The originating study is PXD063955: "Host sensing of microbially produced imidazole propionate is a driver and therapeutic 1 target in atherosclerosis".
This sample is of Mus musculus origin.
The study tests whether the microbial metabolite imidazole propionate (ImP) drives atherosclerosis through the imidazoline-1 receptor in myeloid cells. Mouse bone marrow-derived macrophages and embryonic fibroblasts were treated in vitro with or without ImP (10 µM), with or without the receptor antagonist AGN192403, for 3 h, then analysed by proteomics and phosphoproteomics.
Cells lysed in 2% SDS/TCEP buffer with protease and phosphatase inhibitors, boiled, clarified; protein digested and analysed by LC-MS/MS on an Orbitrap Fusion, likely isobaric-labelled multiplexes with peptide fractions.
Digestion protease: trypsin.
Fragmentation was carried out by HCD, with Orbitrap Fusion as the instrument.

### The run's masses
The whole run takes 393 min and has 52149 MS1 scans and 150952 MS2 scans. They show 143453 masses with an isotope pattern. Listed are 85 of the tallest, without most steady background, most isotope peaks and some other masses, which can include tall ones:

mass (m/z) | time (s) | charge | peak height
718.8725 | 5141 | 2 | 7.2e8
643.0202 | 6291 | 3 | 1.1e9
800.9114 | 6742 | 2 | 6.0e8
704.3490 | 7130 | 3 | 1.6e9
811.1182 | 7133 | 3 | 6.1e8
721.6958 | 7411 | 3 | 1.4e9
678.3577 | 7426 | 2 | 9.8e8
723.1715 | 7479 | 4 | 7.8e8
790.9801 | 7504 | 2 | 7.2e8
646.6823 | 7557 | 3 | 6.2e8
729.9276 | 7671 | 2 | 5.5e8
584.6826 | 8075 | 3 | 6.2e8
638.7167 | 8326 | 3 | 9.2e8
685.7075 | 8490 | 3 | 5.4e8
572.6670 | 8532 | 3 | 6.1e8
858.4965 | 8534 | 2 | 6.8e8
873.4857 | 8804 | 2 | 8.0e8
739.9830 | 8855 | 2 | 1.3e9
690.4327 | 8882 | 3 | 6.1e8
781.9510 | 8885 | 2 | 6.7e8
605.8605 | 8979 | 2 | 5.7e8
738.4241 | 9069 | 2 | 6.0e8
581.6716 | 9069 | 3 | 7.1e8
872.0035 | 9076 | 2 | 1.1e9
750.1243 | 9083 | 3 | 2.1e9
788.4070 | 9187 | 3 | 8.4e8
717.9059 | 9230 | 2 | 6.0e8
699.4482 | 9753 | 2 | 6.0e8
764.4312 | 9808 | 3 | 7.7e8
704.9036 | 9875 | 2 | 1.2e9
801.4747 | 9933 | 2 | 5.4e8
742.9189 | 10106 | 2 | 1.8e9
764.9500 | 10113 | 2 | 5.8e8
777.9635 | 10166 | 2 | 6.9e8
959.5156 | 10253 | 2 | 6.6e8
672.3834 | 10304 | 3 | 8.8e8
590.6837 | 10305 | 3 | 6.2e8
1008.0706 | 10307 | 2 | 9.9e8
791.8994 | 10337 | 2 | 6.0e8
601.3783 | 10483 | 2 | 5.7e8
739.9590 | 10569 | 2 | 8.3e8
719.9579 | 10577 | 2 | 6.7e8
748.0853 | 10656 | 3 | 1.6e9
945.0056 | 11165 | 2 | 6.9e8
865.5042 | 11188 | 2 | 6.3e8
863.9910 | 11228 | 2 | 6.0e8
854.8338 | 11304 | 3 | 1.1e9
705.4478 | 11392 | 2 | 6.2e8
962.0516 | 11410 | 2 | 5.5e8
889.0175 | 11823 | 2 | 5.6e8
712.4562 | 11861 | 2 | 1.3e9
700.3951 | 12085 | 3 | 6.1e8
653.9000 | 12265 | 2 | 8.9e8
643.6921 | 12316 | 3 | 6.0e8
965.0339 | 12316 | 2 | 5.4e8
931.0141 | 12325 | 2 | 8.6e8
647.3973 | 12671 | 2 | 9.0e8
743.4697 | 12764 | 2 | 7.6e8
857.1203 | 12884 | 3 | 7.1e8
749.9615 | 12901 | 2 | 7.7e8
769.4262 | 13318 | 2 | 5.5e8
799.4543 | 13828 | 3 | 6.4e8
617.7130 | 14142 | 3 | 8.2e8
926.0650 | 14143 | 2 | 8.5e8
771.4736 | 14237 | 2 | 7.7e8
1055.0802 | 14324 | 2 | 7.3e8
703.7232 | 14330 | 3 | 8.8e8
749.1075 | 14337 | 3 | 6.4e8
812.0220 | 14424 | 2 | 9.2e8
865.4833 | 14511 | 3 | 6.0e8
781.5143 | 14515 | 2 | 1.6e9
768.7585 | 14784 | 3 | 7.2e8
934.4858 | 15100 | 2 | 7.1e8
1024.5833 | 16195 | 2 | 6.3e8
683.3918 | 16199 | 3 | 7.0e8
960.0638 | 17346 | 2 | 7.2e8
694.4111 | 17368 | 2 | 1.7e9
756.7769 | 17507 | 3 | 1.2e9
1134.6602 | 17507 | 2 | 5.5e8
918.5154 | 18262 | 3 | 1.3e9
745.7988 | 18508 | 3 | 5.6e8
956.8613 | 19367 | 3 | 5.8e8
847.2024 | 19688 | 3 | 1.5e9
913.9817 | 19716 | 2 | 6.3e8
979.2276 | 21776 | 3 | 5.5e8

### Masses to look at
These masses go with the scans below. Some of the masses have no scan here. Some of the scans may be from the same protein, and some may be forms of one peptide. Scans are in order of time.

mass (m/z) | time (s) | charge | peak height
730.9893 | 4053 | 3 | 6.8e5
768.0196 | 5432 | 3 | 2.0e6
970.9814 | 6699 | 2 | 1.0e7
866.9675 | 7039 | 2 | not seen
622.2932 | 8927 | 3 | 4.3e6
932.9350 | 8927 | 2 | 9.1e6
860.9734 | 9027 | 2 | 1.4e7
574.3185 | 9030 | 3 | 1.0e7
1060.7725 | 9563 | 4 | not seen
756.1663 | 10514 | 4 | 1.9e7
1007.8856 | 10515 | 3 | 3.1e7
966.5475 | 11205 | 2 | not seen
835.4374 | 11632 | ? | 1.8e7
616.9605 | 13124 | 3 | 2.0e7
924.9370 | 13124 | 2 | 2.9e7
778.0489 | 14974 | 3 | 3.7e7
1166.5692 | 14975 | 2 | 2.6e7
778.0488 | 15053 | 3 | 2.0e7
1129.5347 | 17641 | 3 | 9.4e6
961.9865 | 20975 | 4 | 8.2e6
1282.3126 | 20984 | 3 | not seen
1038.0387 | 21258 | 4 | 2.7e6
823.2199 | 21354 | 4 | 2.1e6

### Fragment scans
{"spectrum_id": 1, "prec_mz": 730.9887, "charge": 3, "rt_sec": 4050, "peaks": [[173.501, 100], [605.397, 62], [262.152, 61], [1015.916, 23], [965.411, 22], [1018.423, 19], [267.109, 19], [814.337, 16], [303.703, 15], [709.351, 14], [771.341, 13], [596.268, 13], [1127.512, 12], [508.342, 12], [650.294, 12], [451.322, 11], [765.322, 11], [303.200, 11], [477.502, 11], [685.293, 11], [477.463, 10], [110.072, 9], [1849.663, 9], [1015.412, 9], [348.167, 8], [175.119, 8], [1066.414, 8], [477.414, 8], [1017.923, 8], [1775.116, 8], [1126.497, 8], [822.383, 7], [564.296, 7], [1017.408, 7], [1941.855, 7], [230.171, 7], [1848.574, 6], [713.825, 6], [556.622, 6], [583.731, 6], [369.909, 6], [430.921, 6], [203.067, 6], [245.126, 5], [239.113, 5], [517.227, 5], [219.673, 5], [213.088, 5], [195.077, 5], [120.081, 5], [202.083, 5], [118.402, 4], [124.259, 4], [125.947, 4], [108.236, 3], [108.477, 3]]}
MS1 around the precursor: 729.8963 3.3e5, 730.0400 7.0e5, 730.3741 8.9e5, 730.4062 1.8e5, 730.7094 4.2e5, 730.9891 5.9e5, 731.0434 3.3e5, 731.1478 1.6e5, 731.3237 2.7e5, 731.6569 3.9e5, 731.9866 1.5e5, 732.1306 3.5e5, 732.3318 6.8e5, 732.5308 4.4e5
What it could be:
* [+304.2071]-SGDEEFRGEDDLC[+57.0215]DSR | probable
Source protein: A-kinase anchor protein 8 (Akap8, Q9DBR0)
Interpreted peaks:
- 120.081: imm(F)
- 175.119: y1
- 245.126: y2-NH3
- 262.152: y2
- 564.296: b3
- 650.294: y5
- 685.293: y11++
- 713.825: b10++
- 765.322: y6
- 771.341: b11++
- 814.337: y13++
- 822.383: b5
- 965.411: b14++
- 1066.414: y9

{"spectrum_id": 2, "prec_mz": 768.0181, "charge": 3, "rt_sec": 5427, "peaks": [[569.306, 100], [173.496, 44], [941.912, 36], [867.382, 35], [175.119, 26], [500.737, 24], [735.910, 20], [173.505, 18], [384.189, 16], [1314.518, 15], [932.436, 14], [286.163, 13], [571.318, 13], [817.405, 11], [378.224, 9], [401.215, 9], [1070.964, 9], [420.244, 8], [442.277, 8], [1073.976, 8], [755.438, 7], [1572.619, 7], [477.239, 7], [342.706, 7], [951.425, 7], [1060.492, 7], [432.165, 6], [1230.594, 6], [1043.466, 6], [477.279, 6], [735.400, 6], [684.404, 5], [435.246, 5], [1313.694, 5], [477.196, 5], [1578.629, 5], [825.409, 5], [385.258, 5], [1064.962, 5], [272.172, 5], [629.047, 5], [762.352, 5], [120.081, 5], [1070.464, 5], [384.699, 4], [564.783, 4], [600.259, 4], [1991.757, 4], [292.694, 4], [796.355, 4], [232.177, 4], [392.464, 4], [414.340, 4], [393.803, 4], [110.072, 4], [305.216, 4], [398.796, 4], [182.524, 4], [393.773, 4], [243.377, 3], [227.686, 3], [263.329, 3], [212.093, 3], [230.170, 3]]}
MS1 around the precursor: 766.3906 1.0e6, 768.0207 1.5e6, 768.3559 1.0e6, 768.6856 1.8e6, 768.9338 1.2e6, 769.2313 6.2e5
What it could be:
* [+304.2071]-N[+0.9840]GSFGGTFNDC[+57.0215]RDPAPER | likely
Source protein: A-kinase anchor protein 8 (Akap8, Q9DBR0), if the peptide is right
Interpreted peaks:
- 120.081: imm(F)
- 175.119: y1
- 305.216: intact tag
- 384.189: y3-NH3
- 401.215: y3
- 420.244: b1
- 432.165: DC[+57.0215]R internal
- 500.737: y8++
- 569.306: y5
- 762.352: p-NH3+++
- 796.355: y14++
- 825.409: b6
- 867.382: b13++
- 941.912: y17++
- 951.425: b15++

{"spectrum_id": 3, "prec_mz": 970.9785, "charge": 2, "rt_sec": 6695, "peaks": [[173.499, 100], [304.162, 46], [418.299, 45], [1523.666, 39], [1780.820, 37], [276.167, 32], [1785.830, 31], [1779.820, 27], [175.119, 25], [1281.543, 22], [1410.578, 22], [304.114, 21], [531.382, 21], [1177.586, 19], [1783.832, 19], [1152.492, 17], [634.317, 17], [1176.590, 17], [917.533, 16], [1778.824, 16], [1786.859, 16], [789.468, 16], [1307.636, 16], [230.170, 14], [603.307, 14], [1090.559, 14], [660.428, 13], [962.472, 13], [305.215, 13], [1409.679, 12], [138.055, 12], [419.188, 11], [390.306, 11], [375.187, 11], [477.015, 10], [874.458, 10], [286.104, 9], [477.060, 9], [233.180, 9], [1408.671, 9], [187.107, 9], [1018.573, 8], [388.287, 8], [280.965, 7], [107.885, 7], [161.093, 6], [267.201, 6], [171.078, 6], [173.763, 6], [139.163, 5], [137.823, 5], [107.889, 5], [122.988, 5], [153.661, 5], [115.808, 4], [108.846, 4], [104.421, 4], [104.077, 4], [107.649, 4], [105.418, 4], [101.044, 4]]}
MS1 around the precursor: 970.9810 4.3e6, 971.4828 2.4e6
What it could be:
* [+304.2071]-LLEEQTC[+57.0215]EAASETR | confident
Source protein: A-kinase anchor protein 8 (Akap8, Q9DBR0)
Interpreted peaks:
- 175.119: y1
- 276.167: y2
- 305.215: intact tag
- 390.306: a1
- 418.299: b1
- 531.382: b2
- 634.317: y6
- 660.428: b3
- 789.468: b4
- 917.533: b5
- 962.472: p-NH3++
- 1018.573: b6
- 1152.492: y10
- 1281.543: y11
- 1307.636: b8
- 1410.578: y12
- 1523.666: y13

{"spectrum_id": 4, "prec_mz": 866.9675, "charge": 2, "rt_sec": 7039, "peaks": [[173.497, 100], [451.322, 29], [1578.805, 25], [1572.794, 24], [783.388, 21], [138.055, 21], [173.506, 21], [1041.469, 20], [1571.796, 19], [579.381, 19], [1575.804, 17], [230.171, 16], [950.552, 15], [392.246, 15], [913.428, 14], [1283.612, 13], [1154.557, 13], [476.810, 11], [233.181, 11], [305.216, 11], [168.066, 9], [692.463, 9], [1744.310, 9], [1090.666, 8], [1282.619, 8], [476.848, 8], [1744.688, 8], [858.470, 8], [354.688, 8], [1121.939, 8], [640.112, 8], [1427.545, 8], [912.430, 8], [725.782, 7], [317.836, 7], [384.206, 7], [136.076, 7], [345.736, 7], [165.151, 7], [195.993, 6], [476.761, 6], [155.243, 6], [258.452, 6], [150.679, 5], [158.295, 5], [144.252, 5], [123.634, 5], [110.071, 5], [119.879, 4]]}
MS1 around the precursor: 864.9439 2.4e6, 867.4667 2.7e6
What it could be:
* [+304.2071]-SFEDEEIQK[+304.2071] | confident
Source protein: A-kinase anchor protein 8 (Akap8, Q9DBR0)
Interpreted peaks:
- 305.216: intact tag
- 392.246: b1
- 451.322: y1
- 579.381: y2
- 692.463: y3
- 783.388: b4
- 912.430: b5
- 950.552: y5
- 1041.469: b6
- 1154.557: b7
- 1282.619: b8
- 1283.612: b8 isotope

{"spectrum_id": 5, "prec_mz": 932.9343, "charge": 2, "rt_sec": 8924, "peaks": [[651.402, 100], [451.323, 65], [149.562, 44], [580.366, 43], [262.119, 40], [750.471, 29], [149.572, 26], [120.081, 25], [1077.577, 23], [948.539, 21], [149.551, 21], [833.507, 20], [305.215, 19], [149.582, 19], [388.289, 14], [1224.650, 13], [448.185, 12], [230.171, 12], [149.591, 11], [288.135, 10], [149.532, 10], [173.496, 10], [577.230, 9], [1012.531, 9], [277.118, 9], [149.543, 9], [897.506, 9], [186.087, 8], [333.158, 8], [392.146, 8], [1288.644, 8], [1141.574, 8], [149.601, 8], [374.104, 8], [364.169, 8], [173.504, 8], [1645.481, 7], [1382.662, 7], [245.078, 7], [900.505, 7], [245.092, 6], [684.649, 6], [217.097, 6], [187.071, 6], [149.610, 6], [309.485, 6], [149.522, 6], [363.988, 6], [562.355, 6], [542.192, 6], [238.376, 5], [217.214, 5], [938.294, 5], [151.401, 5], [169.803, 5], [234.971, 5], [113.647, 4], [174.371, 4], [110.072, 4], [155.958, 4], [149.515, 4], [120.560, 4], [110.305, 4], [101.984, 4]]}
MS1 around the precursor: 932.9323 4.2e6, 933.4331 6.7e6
What it could be:
* FNADEFEDM[+15.9949]VAEK[+304.2071] | confident
Source protein: Large ribosomal subunit protein uL16 (Rpl10, Q6ZWV3)
Interpreted peaks:
- 120.081: imm(F)
- 186.087: NA internal
- 187.071: AD internal
- 245.078: DE internal
- 245.092: b2-NH3
- 262.119: b2
- 277.118: EF internal
- 305.215: intact tag
- 333.158: b3
- 392.146: DEF internal
- 448.185: b4
- 451.323: y1
- 562.355: y2-H2O
- 577.230: b5
- 580.366: y2
- 651.402: y3
- 750.471: y4
- 833.507: y5-CH4SO
- 897.506: y5
- 948.539: y6-CH4SO
- 1012.531: y6
- 1077.577: y7-CH4SO
- 1141.574: y7
- 1224.650: y8-CH4SO
- 1288.644: y8

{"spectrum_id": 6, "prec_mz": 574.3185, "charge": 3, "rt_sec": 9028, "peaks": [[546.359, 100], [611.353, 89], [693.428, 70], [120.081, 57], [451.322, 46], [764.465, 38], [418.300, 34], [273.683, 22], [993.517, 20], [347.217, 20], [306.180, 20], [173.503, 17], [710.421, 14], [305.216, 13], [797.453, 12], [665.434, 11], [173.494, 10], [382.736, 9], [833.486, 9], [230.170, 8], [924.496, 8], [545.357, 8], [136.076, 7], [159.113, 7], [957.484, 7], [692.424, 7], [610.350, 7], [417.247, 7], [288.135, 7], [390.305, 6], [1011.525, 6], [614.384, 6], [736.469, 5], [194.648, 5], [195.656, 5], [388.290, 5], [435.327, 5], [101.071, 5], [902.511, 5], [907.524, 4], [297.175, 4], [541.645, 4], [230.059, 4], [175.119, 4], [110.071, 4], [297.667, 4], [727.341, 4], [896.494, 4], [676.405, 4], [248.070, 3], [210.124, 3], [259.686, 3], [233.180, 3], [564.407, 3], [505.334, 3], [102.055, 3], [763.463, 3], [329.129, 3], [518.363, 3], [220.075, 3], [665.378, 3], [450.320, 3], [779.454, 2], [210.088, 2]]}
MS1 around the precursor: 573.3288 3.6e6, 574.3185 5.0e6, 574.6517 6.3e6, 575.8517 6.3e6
What it could be:
* [+304.2071]-IQFAC[+57.0215]SVC[+57.0215]K[+304.2071] | confident
Source protein: A-kinase anchor protein 8 (Akap8, Q9DBR0)
Interpreted peaks:
- 101.071: imm(Q)
- 120.081: imm(F)
- 220.075: C[+57.0215]S-CO internal
- 230.059: C[+57.0215]S-H2O internal
- 248.070: C[+57.0215]S internal
- 297.667: y2-NH3++
- 305.216: intact tag
- 306.180: y2++
- 390.305: a1
- 418.300: b1
- 451.322: y1
- 518.363: a2
- 546.359: b2
- 611.353: y2
- 665.434: a3
- 676.405: b3-NH3
- 693.428: b3
- 710.421: y3
- 736.469: a4
- 764.465: b4
- 797.453: y4
- 924.496: b5
- 957.484: y5
- 993.517: b6-H2O
- 1011.525: b6

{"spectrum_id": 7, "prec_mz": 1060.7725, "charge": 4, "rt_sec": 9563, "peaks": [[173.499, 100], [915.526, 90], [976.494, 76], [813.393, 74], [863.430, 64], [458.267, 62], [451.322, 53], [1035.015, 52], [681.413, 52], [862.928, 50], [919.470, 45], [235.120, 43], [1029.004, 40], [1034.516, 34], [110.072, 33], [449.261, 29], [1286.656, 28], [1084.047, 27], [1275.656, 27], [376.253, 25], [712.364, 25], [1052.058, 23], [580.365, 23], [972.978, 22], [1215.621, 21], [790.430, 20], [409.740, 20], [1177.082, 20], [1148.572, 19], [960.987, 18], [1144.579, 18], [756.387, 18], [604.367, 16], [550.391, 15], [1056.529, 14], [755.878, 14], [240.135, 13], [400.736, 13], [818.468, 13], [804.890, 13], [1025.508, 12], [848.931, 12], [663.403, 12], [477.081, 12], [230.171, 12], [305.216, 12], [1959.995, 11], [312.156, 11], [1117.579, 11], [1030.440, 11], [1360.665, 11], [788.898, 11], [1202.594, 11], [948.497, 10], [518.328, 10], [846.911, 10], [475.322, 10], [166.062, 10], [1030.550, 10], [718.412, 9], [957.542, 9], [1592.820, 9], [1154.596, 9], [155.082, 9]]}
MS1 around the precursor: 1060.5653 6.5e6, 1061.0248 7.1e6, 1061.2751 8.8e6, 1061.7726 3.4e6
What it could be:
* [+304.2071]-AVEGEGEPAAAHSDVLTEVEGPVDTAEASSDPHTEK[+304.2071] | confident
Source protein: A-kinase anchor protein 8 (Akap8, Q9DBR0)
Interpreted peaks:
- 110.072: imm(H)
- 155.082: GP internal
- 235.120: PH internal
- 240.135: PAA internal
- 305.216: intact tag
- 312.156: PVD internal
- 376.253: b1
- 400.736: y4-H2O++
- 409.740: y4++
- 449.261: y5-H2O++
- 451.322: y1
- 458.267: y5++
- 475.322: b2
- 580.365: y2
- 604.367: b3
- 663.403: y3-H2O
- 681.413: y3
- 712.364: b12++
- 755.878: b13++
- 788.898: y12++
- 790.430: b5
- 813.393: b14++
- 818.468: y4
- 862.928: b15++
- 863.430: b15++ isotope
- 915.526: y5
- 919.470: b16++
- 948.497: a7
- 960.987: b17-H2O++
- 972.978: y16++
- 976.494: b7
- 1025.508: b18-H2O++
- 1030.550: y6
- 1034.516: b18++
- 1035.015: b18++ isotope
- 1056.529: y28+++
- 1084.047: b19++
- 1117.579: y7
- 1144.579: b9
- 1148.572: b20++
- 1177.082: b21++
- 1215.621: b10
- 1275.656: y9
- 1286.656: b11

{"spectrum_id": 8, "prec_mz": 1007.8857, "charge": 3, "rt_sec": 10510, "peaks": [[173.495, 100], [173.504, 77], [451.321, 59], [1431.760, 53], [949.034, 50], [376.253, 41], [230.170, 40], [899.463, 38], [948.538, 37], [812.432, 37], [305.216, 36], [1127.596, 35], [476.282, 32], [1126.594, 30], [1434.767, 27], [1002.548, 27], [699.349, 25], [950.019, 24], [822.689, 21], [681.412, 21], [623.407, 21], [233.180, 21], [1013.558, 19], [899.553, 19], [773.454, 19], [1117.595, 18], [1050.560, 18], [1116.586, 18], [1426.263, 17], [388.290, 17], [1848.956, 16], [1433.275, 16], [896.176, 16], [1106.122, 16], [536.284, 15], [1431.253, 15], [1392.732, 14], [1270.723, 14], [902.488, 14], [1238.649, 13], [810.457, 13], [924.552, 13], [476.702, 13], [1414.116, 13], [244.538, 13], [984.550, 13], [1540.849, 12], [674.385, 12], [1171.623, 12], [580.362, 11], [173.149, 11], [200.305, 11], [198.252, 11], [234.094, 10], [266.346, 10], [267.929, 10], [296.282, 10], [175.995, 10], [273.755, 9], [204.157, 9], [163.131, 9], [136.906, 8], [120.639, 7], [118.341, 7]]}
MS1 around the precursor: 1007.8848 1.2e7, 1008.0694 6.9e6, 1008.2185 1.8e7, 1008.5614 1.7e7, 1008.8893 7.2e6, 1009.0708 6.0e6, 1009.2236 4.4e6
What it could be:
* [+304.2071]-AC[+57.0215]YLSINPQK[+304.2071]DEALETEK[+304.2071] | confident
Source protein: Beta-centractin (Actr1b, Q8R5C5)
Interpreted peaks:
- 305.216: intact tag
- 376.253: b1
- 451.321: y1
- 536.284: b2
- 580.362: y2
- 681.412: y3
- 699.349: b3
- 810.457: y4
- 812.432: b4
- 899.463: b5
- 948.538: y11++
- 949.034: y11++ isotope
- 950.019: b11++
- 1126.594: b7
- 1127.596: b7 isotope
- 1238.649: y8
Likely interfering peptide: [+304.2071]-GNPTVEVDLYTAK[+304.2071], charge 2, m/z 1008.07; its peaks: b2 476.282, y3 623.407, b4 674.385, b5 773.454, y5 899.553, b6 902.488, b8 1116.586, b10 1392.732

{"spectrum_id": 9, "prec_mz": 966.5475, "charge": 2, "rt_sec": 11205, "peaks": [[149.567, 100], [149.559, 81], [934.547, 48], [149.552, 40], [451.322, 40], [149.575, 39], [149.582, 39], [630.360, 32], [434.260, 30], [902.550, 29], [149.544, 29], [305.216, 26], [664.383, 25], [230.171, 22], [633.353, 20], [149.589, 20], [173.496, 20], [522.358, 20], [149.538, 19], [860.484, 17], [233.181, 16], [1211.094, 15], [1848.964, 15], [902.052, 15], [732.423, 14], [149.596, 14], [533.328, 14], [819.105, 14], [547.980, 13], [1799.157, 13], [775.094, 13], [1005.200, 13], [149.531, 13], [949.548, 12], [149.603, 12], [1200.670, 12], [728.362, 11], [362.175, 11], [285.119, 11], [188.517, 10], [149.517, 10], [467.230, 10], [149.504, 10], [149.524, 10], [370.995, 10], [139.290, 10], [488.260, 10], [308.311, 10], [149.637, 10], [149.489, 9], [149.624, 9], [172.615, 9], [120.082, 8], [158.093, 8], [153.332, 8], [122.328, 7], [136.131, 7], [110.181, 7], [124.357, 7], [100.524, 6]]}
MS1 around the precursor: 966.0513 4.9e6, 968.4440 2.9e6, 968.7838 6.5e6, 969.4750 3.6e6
What it could be: unknown

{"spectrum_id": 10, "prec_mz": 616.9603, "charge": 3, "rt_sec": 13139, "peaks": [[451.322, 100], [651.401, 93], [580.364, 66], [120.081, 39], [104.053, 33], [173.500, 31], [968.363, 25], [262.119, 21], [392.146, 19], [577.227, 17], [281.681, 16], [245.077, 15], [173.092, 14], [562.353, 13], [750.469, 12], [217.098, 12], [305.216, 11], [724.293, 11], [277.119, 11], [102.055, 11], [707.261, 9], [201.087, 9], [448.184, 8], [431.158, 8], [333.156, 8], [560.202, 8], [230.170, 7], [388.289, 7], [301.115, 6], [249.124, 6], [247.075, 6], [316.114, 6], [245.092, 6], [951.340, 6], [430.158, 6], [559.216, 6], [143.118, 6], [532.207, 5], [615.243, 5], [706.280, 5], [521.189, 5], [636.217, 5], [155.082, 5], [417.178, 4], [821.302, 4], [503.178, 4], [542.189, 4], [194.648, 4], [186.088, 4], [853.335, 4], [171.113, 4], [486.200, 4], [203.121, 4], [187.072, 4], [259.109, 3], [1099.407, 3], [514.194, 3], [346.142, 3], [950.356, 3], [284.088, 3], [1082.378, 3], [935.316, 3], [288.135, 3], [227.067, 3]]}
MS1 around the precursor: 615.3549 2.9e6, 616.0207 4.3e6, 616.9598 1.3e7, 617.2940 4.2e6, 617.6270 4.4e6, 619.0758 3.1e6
Compared with scan 5, this peptide measures about 15.99 Da lighter. The peaks in common include that scan's b2, b3, b4, b5, y1, y2, y3 and y4.
What it could be:
* FNADEFEDMVAEK[+304.2071] | confident
Source protein: Large ribosomal subunit protein uL16 (Rpl10, Q6ZWV3)
Interpreted peaks:
- 102.055: imm(E)
- 104.053: imm(M)
- 120.081: imm(F)
- 143.118: VA-CO internal
- 171.113: VA internal
- 173.092: AE-CO internal
- 186.088: NA internal
- 187.072: AD internal
- 201.087: AE internal
- 227.067: DE-H2O internal
- 245.077: DE internal
- 245.092: b2-NH3
- 247.075: DM internal
- 249.124: EF-CO internal
- 259.109: EF-H2O internal
- 262.119: b2
- 277.119: EF internal
- 281.681: y2-H2O++
- 301.115: NAD internal
- 305.216: intact tag
- 316.114: ADE internal
- 333.156: b3
- 346.142: DMV internal
- 392.146: DEF internal
- 417.178: DMVA internal
- 430.158: NADE internal
- 431.158: b4-NH3
- 448.184: b4
- 451.322: y1
- 521.189: DEFE internal
- 559.216: b5-H2O
- 560.202: b5-NH3
- 562.353: y2-H2O
- 577.227: b5
- 580.364: y2
- 651.401: y3
- 706.280: b6-H2O
- 724.293: b6
- 750.469: y4
- 853.335: b7
- 950.356: b8-H2O
- 951.340: b8-NH3
- 968.363: b8
- 1082.378: b9-NH3
- 1099.407: b9

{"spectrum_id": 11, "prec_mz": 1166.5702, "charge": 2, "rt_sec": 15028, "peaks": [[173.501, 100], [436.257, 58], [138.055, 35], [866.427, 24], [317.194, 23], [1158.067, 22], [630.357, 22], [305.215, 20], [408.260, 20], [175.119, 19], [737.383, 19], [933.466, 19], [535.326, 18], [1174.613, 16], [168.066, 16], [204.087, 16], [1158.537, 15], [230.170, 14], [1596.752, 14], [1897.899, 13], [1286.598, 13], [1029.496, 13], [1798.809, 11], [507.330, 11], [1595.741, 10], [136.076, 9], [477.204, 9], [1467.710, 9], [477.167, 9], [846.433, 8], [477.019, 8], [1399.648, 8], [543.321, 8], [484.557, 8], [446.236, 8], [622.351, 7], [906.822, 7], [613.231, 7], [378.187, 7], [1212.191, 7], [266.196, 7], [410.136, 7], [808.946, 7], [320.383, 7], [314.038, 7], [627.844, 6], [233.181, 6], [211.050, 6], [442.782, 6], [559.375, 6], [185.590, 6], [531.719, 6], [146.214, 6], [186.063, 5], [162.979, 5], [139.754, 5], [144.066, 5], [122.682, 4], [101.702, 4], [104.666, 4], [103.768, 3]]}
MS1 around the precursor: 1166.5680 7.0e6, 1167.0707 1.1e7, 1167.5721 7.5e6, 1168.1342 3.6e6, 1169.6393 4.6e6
What it could be:
* [+304.2071]-MVSDEYEQLSSEALEAAR | confident
Source protein: Large ribosomal subunit protein uL16 (Rpl10, Q6ZWV3) (or a close relative)
Interpreted peaks:
- 136.076: imm(Y)
- 175.119: y1
- 305.215: intact tag
- 317.194: y3
- 408.260: a1
- 436.257: b1
- 446.236: y4
- 507.330: a2
- 535.326: b2
- 622.351: b3
- 630.357: y6
- 737.383: b4
- 846.433: y8
- 866.427: b5
- 933.466: y9
- 1029.496: b6
- 1158.067: p-NH3++
- 1158.537: b7
- 1174.613: y11
- 1286.598: b8
- 1595.741: y14
- 1596.752: y14 isotope

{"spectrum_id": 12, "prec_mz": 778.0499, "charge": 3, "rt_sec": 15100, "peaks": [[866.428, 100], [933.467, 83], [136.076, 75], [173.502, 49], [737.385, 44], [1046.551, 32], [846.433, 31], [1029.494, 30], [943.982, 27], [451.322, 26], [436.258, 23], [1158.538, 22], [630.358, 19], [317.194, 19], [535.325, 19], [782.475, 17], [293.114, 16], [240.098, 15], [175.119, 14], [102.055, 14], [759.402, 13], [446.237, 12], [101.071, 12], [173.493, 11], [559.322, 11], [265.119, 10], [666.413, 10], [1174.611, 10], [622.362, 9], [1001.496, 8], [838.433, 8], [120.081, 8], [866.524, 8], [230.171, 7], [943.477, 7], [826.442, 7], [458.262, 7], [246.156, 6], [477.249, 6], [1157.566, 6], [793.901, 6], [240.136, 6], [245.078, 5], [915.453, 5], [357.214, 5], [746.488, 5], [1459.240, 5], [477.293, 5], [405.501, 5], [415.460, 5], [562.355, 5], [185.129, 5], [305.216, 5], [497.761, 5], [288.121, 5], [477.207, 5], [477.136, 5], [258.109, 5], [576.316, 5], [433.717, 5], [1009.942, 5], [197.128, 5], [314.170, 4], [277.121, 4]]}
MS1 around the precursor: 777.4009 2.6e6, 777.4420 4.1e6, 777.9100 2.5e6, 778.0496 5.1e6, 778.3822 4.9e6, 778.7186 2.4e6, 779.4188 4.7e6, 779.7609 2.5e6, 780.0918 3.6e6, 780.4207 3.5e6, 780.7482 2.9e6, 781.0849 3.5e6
Same neutral mass as scan 11, in a different charge state. Shared peaks include that scan's b7, y1, y3, y4, y6, y8, y9 and y11.
What it could be:
* [+304.2071]-MVSDEYEQLSSEALEAAR | confident
Source protein: Large ribosomal subunit protein uL16 (Rpl10, Q6ZWV3) (or a close relative)
Interpreted peaks:
- 101.071: imm(Q)
- 102.055: imm(E)
- 136.076: imm(Y)
- 175.119: y1
- 185.129: AL internal
- 240.098: EQ-H2O internal
- 245.078: DE internal
- 246.156: y2
- 258.109: EQ internal
- 265.119: EY-CO internal
- 288.121: SEA internal
- 293.114: EY internal
- 305.216: intact tag
- 314.170: EAL internal
- 317.194: y3
- 436.258: b1
- 446.237: y4
- 535.325: b2
- 559.322: y5
- 622.362: b3
- 630.358: y6
- 737.385: b4
- 759.402: y7
- 838.433: a5
- 846.433: y8
- 866.428: b5
- 915.453: y9-H2O
- 933.467: y9
- 1001.496: a6
- 1029.494: b6
- 1046.551: y10
- 1158.538: b7
- 1174.611: y11

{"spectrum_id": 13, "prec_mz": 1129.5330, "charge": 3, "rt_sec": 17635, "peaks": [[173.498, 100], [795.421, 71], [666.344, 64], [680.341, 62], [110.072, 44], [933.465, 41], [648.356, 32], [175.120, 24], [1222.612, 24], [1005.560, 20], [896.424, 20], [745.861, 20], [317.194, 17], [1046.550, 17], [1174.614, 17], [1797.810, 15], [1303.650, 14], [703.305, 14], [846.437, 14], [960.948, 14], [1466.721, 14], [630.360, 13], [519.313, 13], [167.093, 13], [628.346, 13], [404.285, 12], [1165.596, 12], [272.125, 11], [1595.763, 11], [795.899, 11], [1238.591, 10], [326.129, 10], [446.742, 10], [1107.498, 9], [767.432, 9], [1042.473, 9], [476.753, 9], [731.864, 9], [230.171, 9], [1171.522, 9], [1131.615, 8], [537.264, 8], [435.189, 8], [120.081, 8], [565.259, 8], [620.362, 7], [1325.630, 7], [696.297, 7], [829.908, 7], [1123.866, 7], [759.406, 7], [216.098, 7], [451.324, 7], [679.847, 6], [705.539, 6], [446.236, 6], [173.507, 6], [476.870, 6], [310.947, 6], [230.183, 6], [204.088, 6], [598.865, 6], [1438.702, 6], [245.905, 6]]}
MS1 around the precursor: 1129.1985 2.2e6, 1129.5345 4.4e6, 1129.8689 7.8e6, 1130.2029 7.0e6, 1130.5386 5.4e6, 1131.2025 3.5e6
Against scan 12, the neutral mass is about 1054.45 Da heavier. The peaks in common include scan 12's y3, y4, y6, y7, y8, y9, y10 and y11.
What it could be:
* [+304.2071]-VDEFPLC[+57.0215]GHMVSDEYEQLSSEALEAAR | confident
Source protein: Large ribosomal subunit protein uL16 (Rpl10, Q6ZWV3) (or a close relative)
Interpreted peaks:
- 110.072: imm(H)
- 120.081: imm(F)
- 175.120: y1
- 272.125: EAA internal
- 317.194: y3
- 326.129: GHM internal
- 404.285: b1
- 446.236: y4
- 519.313: b2
- 565.259: PLC[+57.0215]GH internal
- 620.362: a3
- 630.360: y6
- 648.356: b3
- 680.341: b9++
- 696.297: PLC[+57.0215]GHM internal
- 745.861: b10++
- 759.406: y7
- 767.432: a4
- 795.421: b4
- 829.908: b12-H2O++
- 846.437: y8
- 896.424: b13++
- 933.465: y9
- 960.948: b14++
- 1005.560: b6
- 1042.473: b15++
- 1046.550: y10
- 1123.866: p-NH3+++
- 1165.596: b7
- 1174.614: y11
- 1222.612: b8
- 1303.650: y12
- 1466.721: y13
- 1595.763: y14
- 1797.810: y16

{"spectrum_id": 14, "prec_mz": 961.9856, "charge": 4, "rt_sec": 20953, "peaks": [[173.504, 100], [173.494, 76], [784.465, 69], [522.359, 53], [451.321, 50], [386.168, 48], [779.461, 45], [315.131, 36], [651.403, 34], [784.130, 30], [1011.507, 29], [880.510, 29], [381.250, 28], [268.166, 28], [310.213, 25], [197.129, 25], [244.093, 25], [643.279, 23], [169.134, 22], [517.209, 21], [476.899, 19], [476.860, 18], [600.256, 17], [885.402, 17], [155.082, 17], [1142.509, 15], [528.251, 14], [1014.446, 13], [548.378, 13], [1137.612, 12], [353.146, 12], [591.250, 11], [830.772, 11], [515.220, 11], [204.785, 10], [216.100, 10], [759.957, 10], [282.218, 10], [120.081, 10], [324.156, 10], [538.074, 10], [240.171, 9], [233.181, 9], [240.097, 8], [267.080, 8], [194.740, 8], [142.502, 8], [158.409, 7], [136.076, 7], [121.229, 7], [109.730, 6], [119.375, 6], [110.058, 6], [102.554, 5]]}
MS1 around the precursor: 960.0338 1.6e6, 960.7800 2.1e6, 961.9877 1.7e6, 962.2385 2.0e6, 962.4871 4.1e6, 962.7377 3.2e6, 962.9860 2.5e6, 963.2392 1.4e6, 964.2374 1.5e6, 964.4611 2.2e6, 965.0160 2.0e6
What it could be:
* NEAAMPTADAGSTLPVIAIPGIMEDELEQTGAEAK[+304.2071] | probable
Source protein: A-kinase anchor protein 8 (Akap8, Q9DBR0)
Interpreted peaks:
- 216.100: a2
- 244.093: b2
- 268.166: IPG internal
- 310.213: LPV internal
- 315.131: b3
- 381.250: PVIA internal
- 386.168: b4
- 451.321: y1
- 517.209: b5
- 522.359: y2
- 528.251: PGIME internal
- 643.279: PGIMED internal
- 651.403: y3
- 779.461: y5
- 880.510: y6
- 1011.507: y16++
- 1137.612: y8

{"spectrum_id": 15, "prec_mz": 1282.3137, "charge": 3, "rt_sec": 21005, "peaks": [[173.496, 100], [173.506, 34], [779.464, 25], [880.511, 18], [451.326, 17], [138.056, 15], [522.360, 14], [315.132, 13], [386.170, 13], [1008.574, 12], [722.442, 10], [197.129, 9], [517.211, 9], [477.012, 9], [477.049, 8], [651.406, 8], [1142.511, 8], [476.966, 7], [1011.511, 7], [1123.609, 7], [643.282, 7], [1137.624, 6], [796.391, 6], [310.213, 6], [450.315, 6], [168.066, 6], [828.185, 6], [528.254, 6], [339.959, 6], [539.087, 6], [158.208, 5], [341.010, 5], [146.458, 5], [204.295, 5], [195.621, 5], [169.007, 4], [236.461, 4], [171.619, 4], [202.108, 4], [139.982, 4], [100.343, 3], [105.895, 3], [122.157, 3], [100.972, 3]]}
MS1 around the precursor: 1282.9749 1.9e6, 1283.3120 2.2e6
The same neutral mass as scan 14, at another charge. Recurring here: that scan's b5, y1, y2, y3, y5, y6, y8 and y16++.
What it could be:
* NEAAMPTADAGSTLPVIAIPGIMEDELEQTGAEAK[+304.2071] | probable
Source protein: A-kinase anchor protein 8 (Akap8, Q9DBR0)
Interpreted peaks:
- 310.213: LPV internal
- 315.132: b3
- 386.170: b4
- 451.326: y1
- 517.211: b5
- 522.360: y2
- 528.254: PGIME internal
- 643.282: PGIMED internal
- 651.406: y3
- 722.442: y4
- 779.464: y5
- 880.511: y6
- 1008.574: y7
- 1011.511: y16++
- 1137.624: y8

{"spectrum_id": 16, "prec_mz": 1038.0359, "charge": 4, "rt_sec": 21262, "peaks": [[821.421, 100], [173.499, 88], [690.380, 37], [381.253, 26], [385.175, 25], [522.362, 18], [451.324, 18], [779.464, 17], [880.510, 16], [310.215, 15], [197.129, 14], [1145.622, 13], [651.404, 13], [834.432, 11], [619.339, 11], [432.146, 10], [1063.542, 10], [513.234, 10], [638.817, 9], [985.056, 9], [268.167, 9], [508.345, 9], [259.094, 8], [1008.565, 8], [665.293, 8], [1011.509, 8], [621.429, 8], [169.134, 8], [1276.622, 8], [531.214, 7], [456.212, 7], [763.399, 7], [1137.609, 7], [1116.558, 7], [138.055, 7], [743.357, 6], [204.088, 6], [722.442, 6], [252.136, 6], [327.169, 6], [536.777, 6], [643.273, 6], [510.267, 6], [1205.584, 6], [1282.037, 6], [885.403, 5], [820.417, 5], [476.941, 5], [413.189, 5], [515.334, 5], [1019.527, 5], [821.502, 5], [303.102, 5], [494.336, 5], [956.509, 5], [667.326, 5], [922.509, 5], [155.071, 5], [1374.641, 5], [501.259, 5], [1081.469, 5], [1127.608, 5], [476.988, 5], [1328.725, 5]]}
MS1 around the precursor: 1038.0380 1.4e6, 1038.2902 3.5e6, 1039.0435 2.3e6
Compared with scan 15, the neutral mass is about 304.20 Da heavier. Recurring here: scan 15's y2, y3, y4, y5, y6, y7, y8 and y16++. Moved by the same mass: scan 15's b3 to 619.339, b4 to 690.380, b5 to 821.421.
What it could be:
* [+304.2071]-NEAAMPTADAGSTLPVIAIPGIMEDELEQTGAEAK[+304.2071] | probable
Source protein: A-kinase anchor protein 8 (Akap8, Q9DBR0)
Interpreted peaks:
- 268.167: IPG internal
- 310.215: LPV internal
- 381.253: PVIA internal
- 385.175: PTAD internal
- 451.324: y1
- 456.212: PTADA internal
- 494.336: PVIAI internal
- 513.234: PTADAG internal
- 522.362: y2
- 619.339: b3
- 651.404: y3
- 690.380: b4
- 722.442: y4
- 779.464: y5
- 821.421: b5
- 880.510: y6
- 1008.565: y7
- 1011.509: y16++
- 1019.527: b7
- 1137.609: y8
- 1205.584: b9
- 1276.622: b10
Likely interfering peptide: [+304.2071]-TGQGDAPLTPPTPVDLDLDWVLGK[+304.2071], charge 3, m/z 1038.57; its peaks: y2 508.345, y3 621.429, b5 763.399, b6 834.432, b9 1145.622

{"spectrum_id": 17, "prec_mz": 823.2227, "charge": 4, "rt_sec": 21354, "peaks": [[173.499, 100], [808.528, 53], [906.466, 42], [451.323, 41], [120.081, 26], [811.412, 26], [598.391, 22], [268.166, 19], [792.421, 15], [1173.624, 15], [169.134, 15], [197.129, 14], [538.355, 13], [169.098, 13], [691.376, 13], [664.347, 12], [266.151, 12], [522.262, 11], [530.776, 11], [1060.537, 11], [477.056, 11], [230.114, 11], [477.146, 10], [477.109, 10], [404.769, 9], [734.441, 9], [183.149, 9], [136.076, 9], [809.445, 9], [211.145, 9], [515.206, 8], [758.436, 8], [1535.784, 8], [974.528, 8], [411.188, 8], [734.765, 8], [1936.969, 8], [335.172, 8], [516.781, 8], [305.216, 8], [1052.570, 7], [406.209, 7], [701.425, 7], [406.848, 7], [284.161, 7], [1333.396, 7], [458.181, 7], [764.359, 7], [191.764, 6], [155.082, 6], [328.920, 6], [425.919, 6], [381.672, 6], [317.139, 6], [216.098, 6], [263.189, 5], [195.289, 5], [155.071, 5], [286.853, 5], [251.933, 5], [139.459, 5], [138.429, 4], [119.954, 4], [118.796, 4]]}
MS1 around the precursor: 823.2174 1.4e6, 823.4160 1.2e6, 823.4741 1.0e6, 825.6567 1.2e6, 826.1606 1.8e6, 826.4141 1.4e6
What it could be:
* [+304.2071]-EWATNPGLFSQPVPAVPVSSIPLFK[+304.2071] | probable
Source protein: NGFI-A-binding protein 2 (Nab2, Q61127)
Interpreted peaks:
- 120.081: imm(F)
- 266.151: PVS-H2O internal
- 268.166: PGL internal
- 284.161: PVS internal
- 305.216: intact tag
- 404.769: y4++
- 451.323: y1
- 598.391: y2
- 691.376: b3
- 792.421: b4
- 808.528: y4
- 906.466: b5
- 1060.537: b7
- 1173.624: b8
- 1535.784: b11

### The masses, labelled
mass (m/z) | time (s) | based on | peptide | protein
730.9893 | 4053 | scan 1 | [+304.2071]-SGDEEFRGEDDLC[+57.0215]DSR | Akap8
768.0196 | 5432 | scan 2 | [+304.2071]-N[+0.9840]GSFGGTFNDC[+57.0215]RDPAPER (uncertain) | Akap8, if the peptide is right
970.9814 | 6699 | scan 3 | [+304.2071]-LLEEQTC[+57.0215]EAASETR | Akap8
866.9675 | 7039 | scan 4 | [+304.2071]-SFEDEEIQK[+304.2071] | Akap8
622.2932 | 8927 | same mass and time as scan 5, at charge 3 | FNADEFEDM[+15.9949]VAEK[+304.2071] | Rpl10
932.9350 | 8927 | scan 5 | FNADEFEDM[+15.9949]VAEK[+304.2071] | Rpl10
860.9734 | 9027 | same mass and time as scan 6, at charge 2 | [+304.2071]-IQFAC[+57.0215]SVC[+57.0215]K[+304.2071] | Akap8
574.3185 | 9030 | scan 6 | [+304.2071]-IQFAC[+57.0215]SVC[+57.0215]K[+304.2071] | Akap8
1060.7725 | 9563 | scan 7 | [+304.2071]-AVEGEGEPAAAHSDVLTEVEGPVDTAEASSDPHTEK[+304.2071] | Akap8
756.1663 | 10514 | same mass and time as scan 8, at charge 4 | [+304.2071]-AC[+57.0215]YLSINPQK[+304.2071]DEALETEK[+304.2071] | Actr1b
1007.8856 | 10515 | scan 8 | [+304.2071]-AC[+57.0215]YLSINPQK[+304.2071]DEALETEK[+304.2071] | Actr1b
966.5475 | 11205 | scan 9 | unknown | -
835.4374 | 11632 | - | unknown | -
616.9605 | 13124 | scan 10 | FNADEFEDMVAEK[+304.2071] | Rpl10
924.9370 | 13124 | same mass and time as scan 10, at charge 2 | FNADEFEDMVAEK[+304.2071] | Rpl10
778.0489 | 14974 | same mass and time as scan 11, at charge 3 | [+304.2071]-MVSDEYEQLSSEALEAAR | Rpl10 (or a close relative)
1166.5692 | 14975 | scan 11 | [+304.2071]-MVSDEYEQLSSEALEAAR | Rpl10 (or a close relative)
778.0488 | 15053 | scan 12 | [+304.2071]-MVSDEYEQLSSEALEAAR | Rpl10 (or a close relative)
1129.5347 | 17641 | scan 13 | [+304.2071]-VDEFPLC[+57.0215]GHMVSDEYEQLSSEALEAAR | Rpl10 (or a close relative)
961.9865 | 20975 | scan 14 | NEAAMPTADAGSTLPVIAIPGIMEDELEQTGAEAK[+304.2071] | Akap8
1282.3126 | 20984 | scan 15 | NEAAMPTADAGSTLPVIAIPGIMEDELEQTGAEAK[+304.2071] | Akap8
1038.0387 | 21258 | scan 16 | [+304.2071]-NEAAMPTADAGSTLPVIAIPGIMEDELEQTGAEAK[+304.2071] | Akap8
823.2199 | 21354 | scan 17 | [+304.2071]-EWATNPGLFSQPVPAVPVSSIPLFK[+304.2071] | Nab2

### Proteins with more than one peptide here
- Scans 1, 3, 4, 6, 7, 14, 15 and 16: 6 peptides of A-kinase anchor protein 8 (Akap8, Q9DBR0). These scans cover residues 336-351, 385-393, 396-404, 584-633 and 648-682 of its 687 residues. Scan 2 may belong here too.
- Scans 5, 10, 11, 12 and 13: 3 peptides of Large ribosomal subunit protein uL16 (Rpl10, Q6ZWV3). These scans cover residues 43-69 and 176-188 of its 214 residues. 2 of the peptides could also come from a close relative.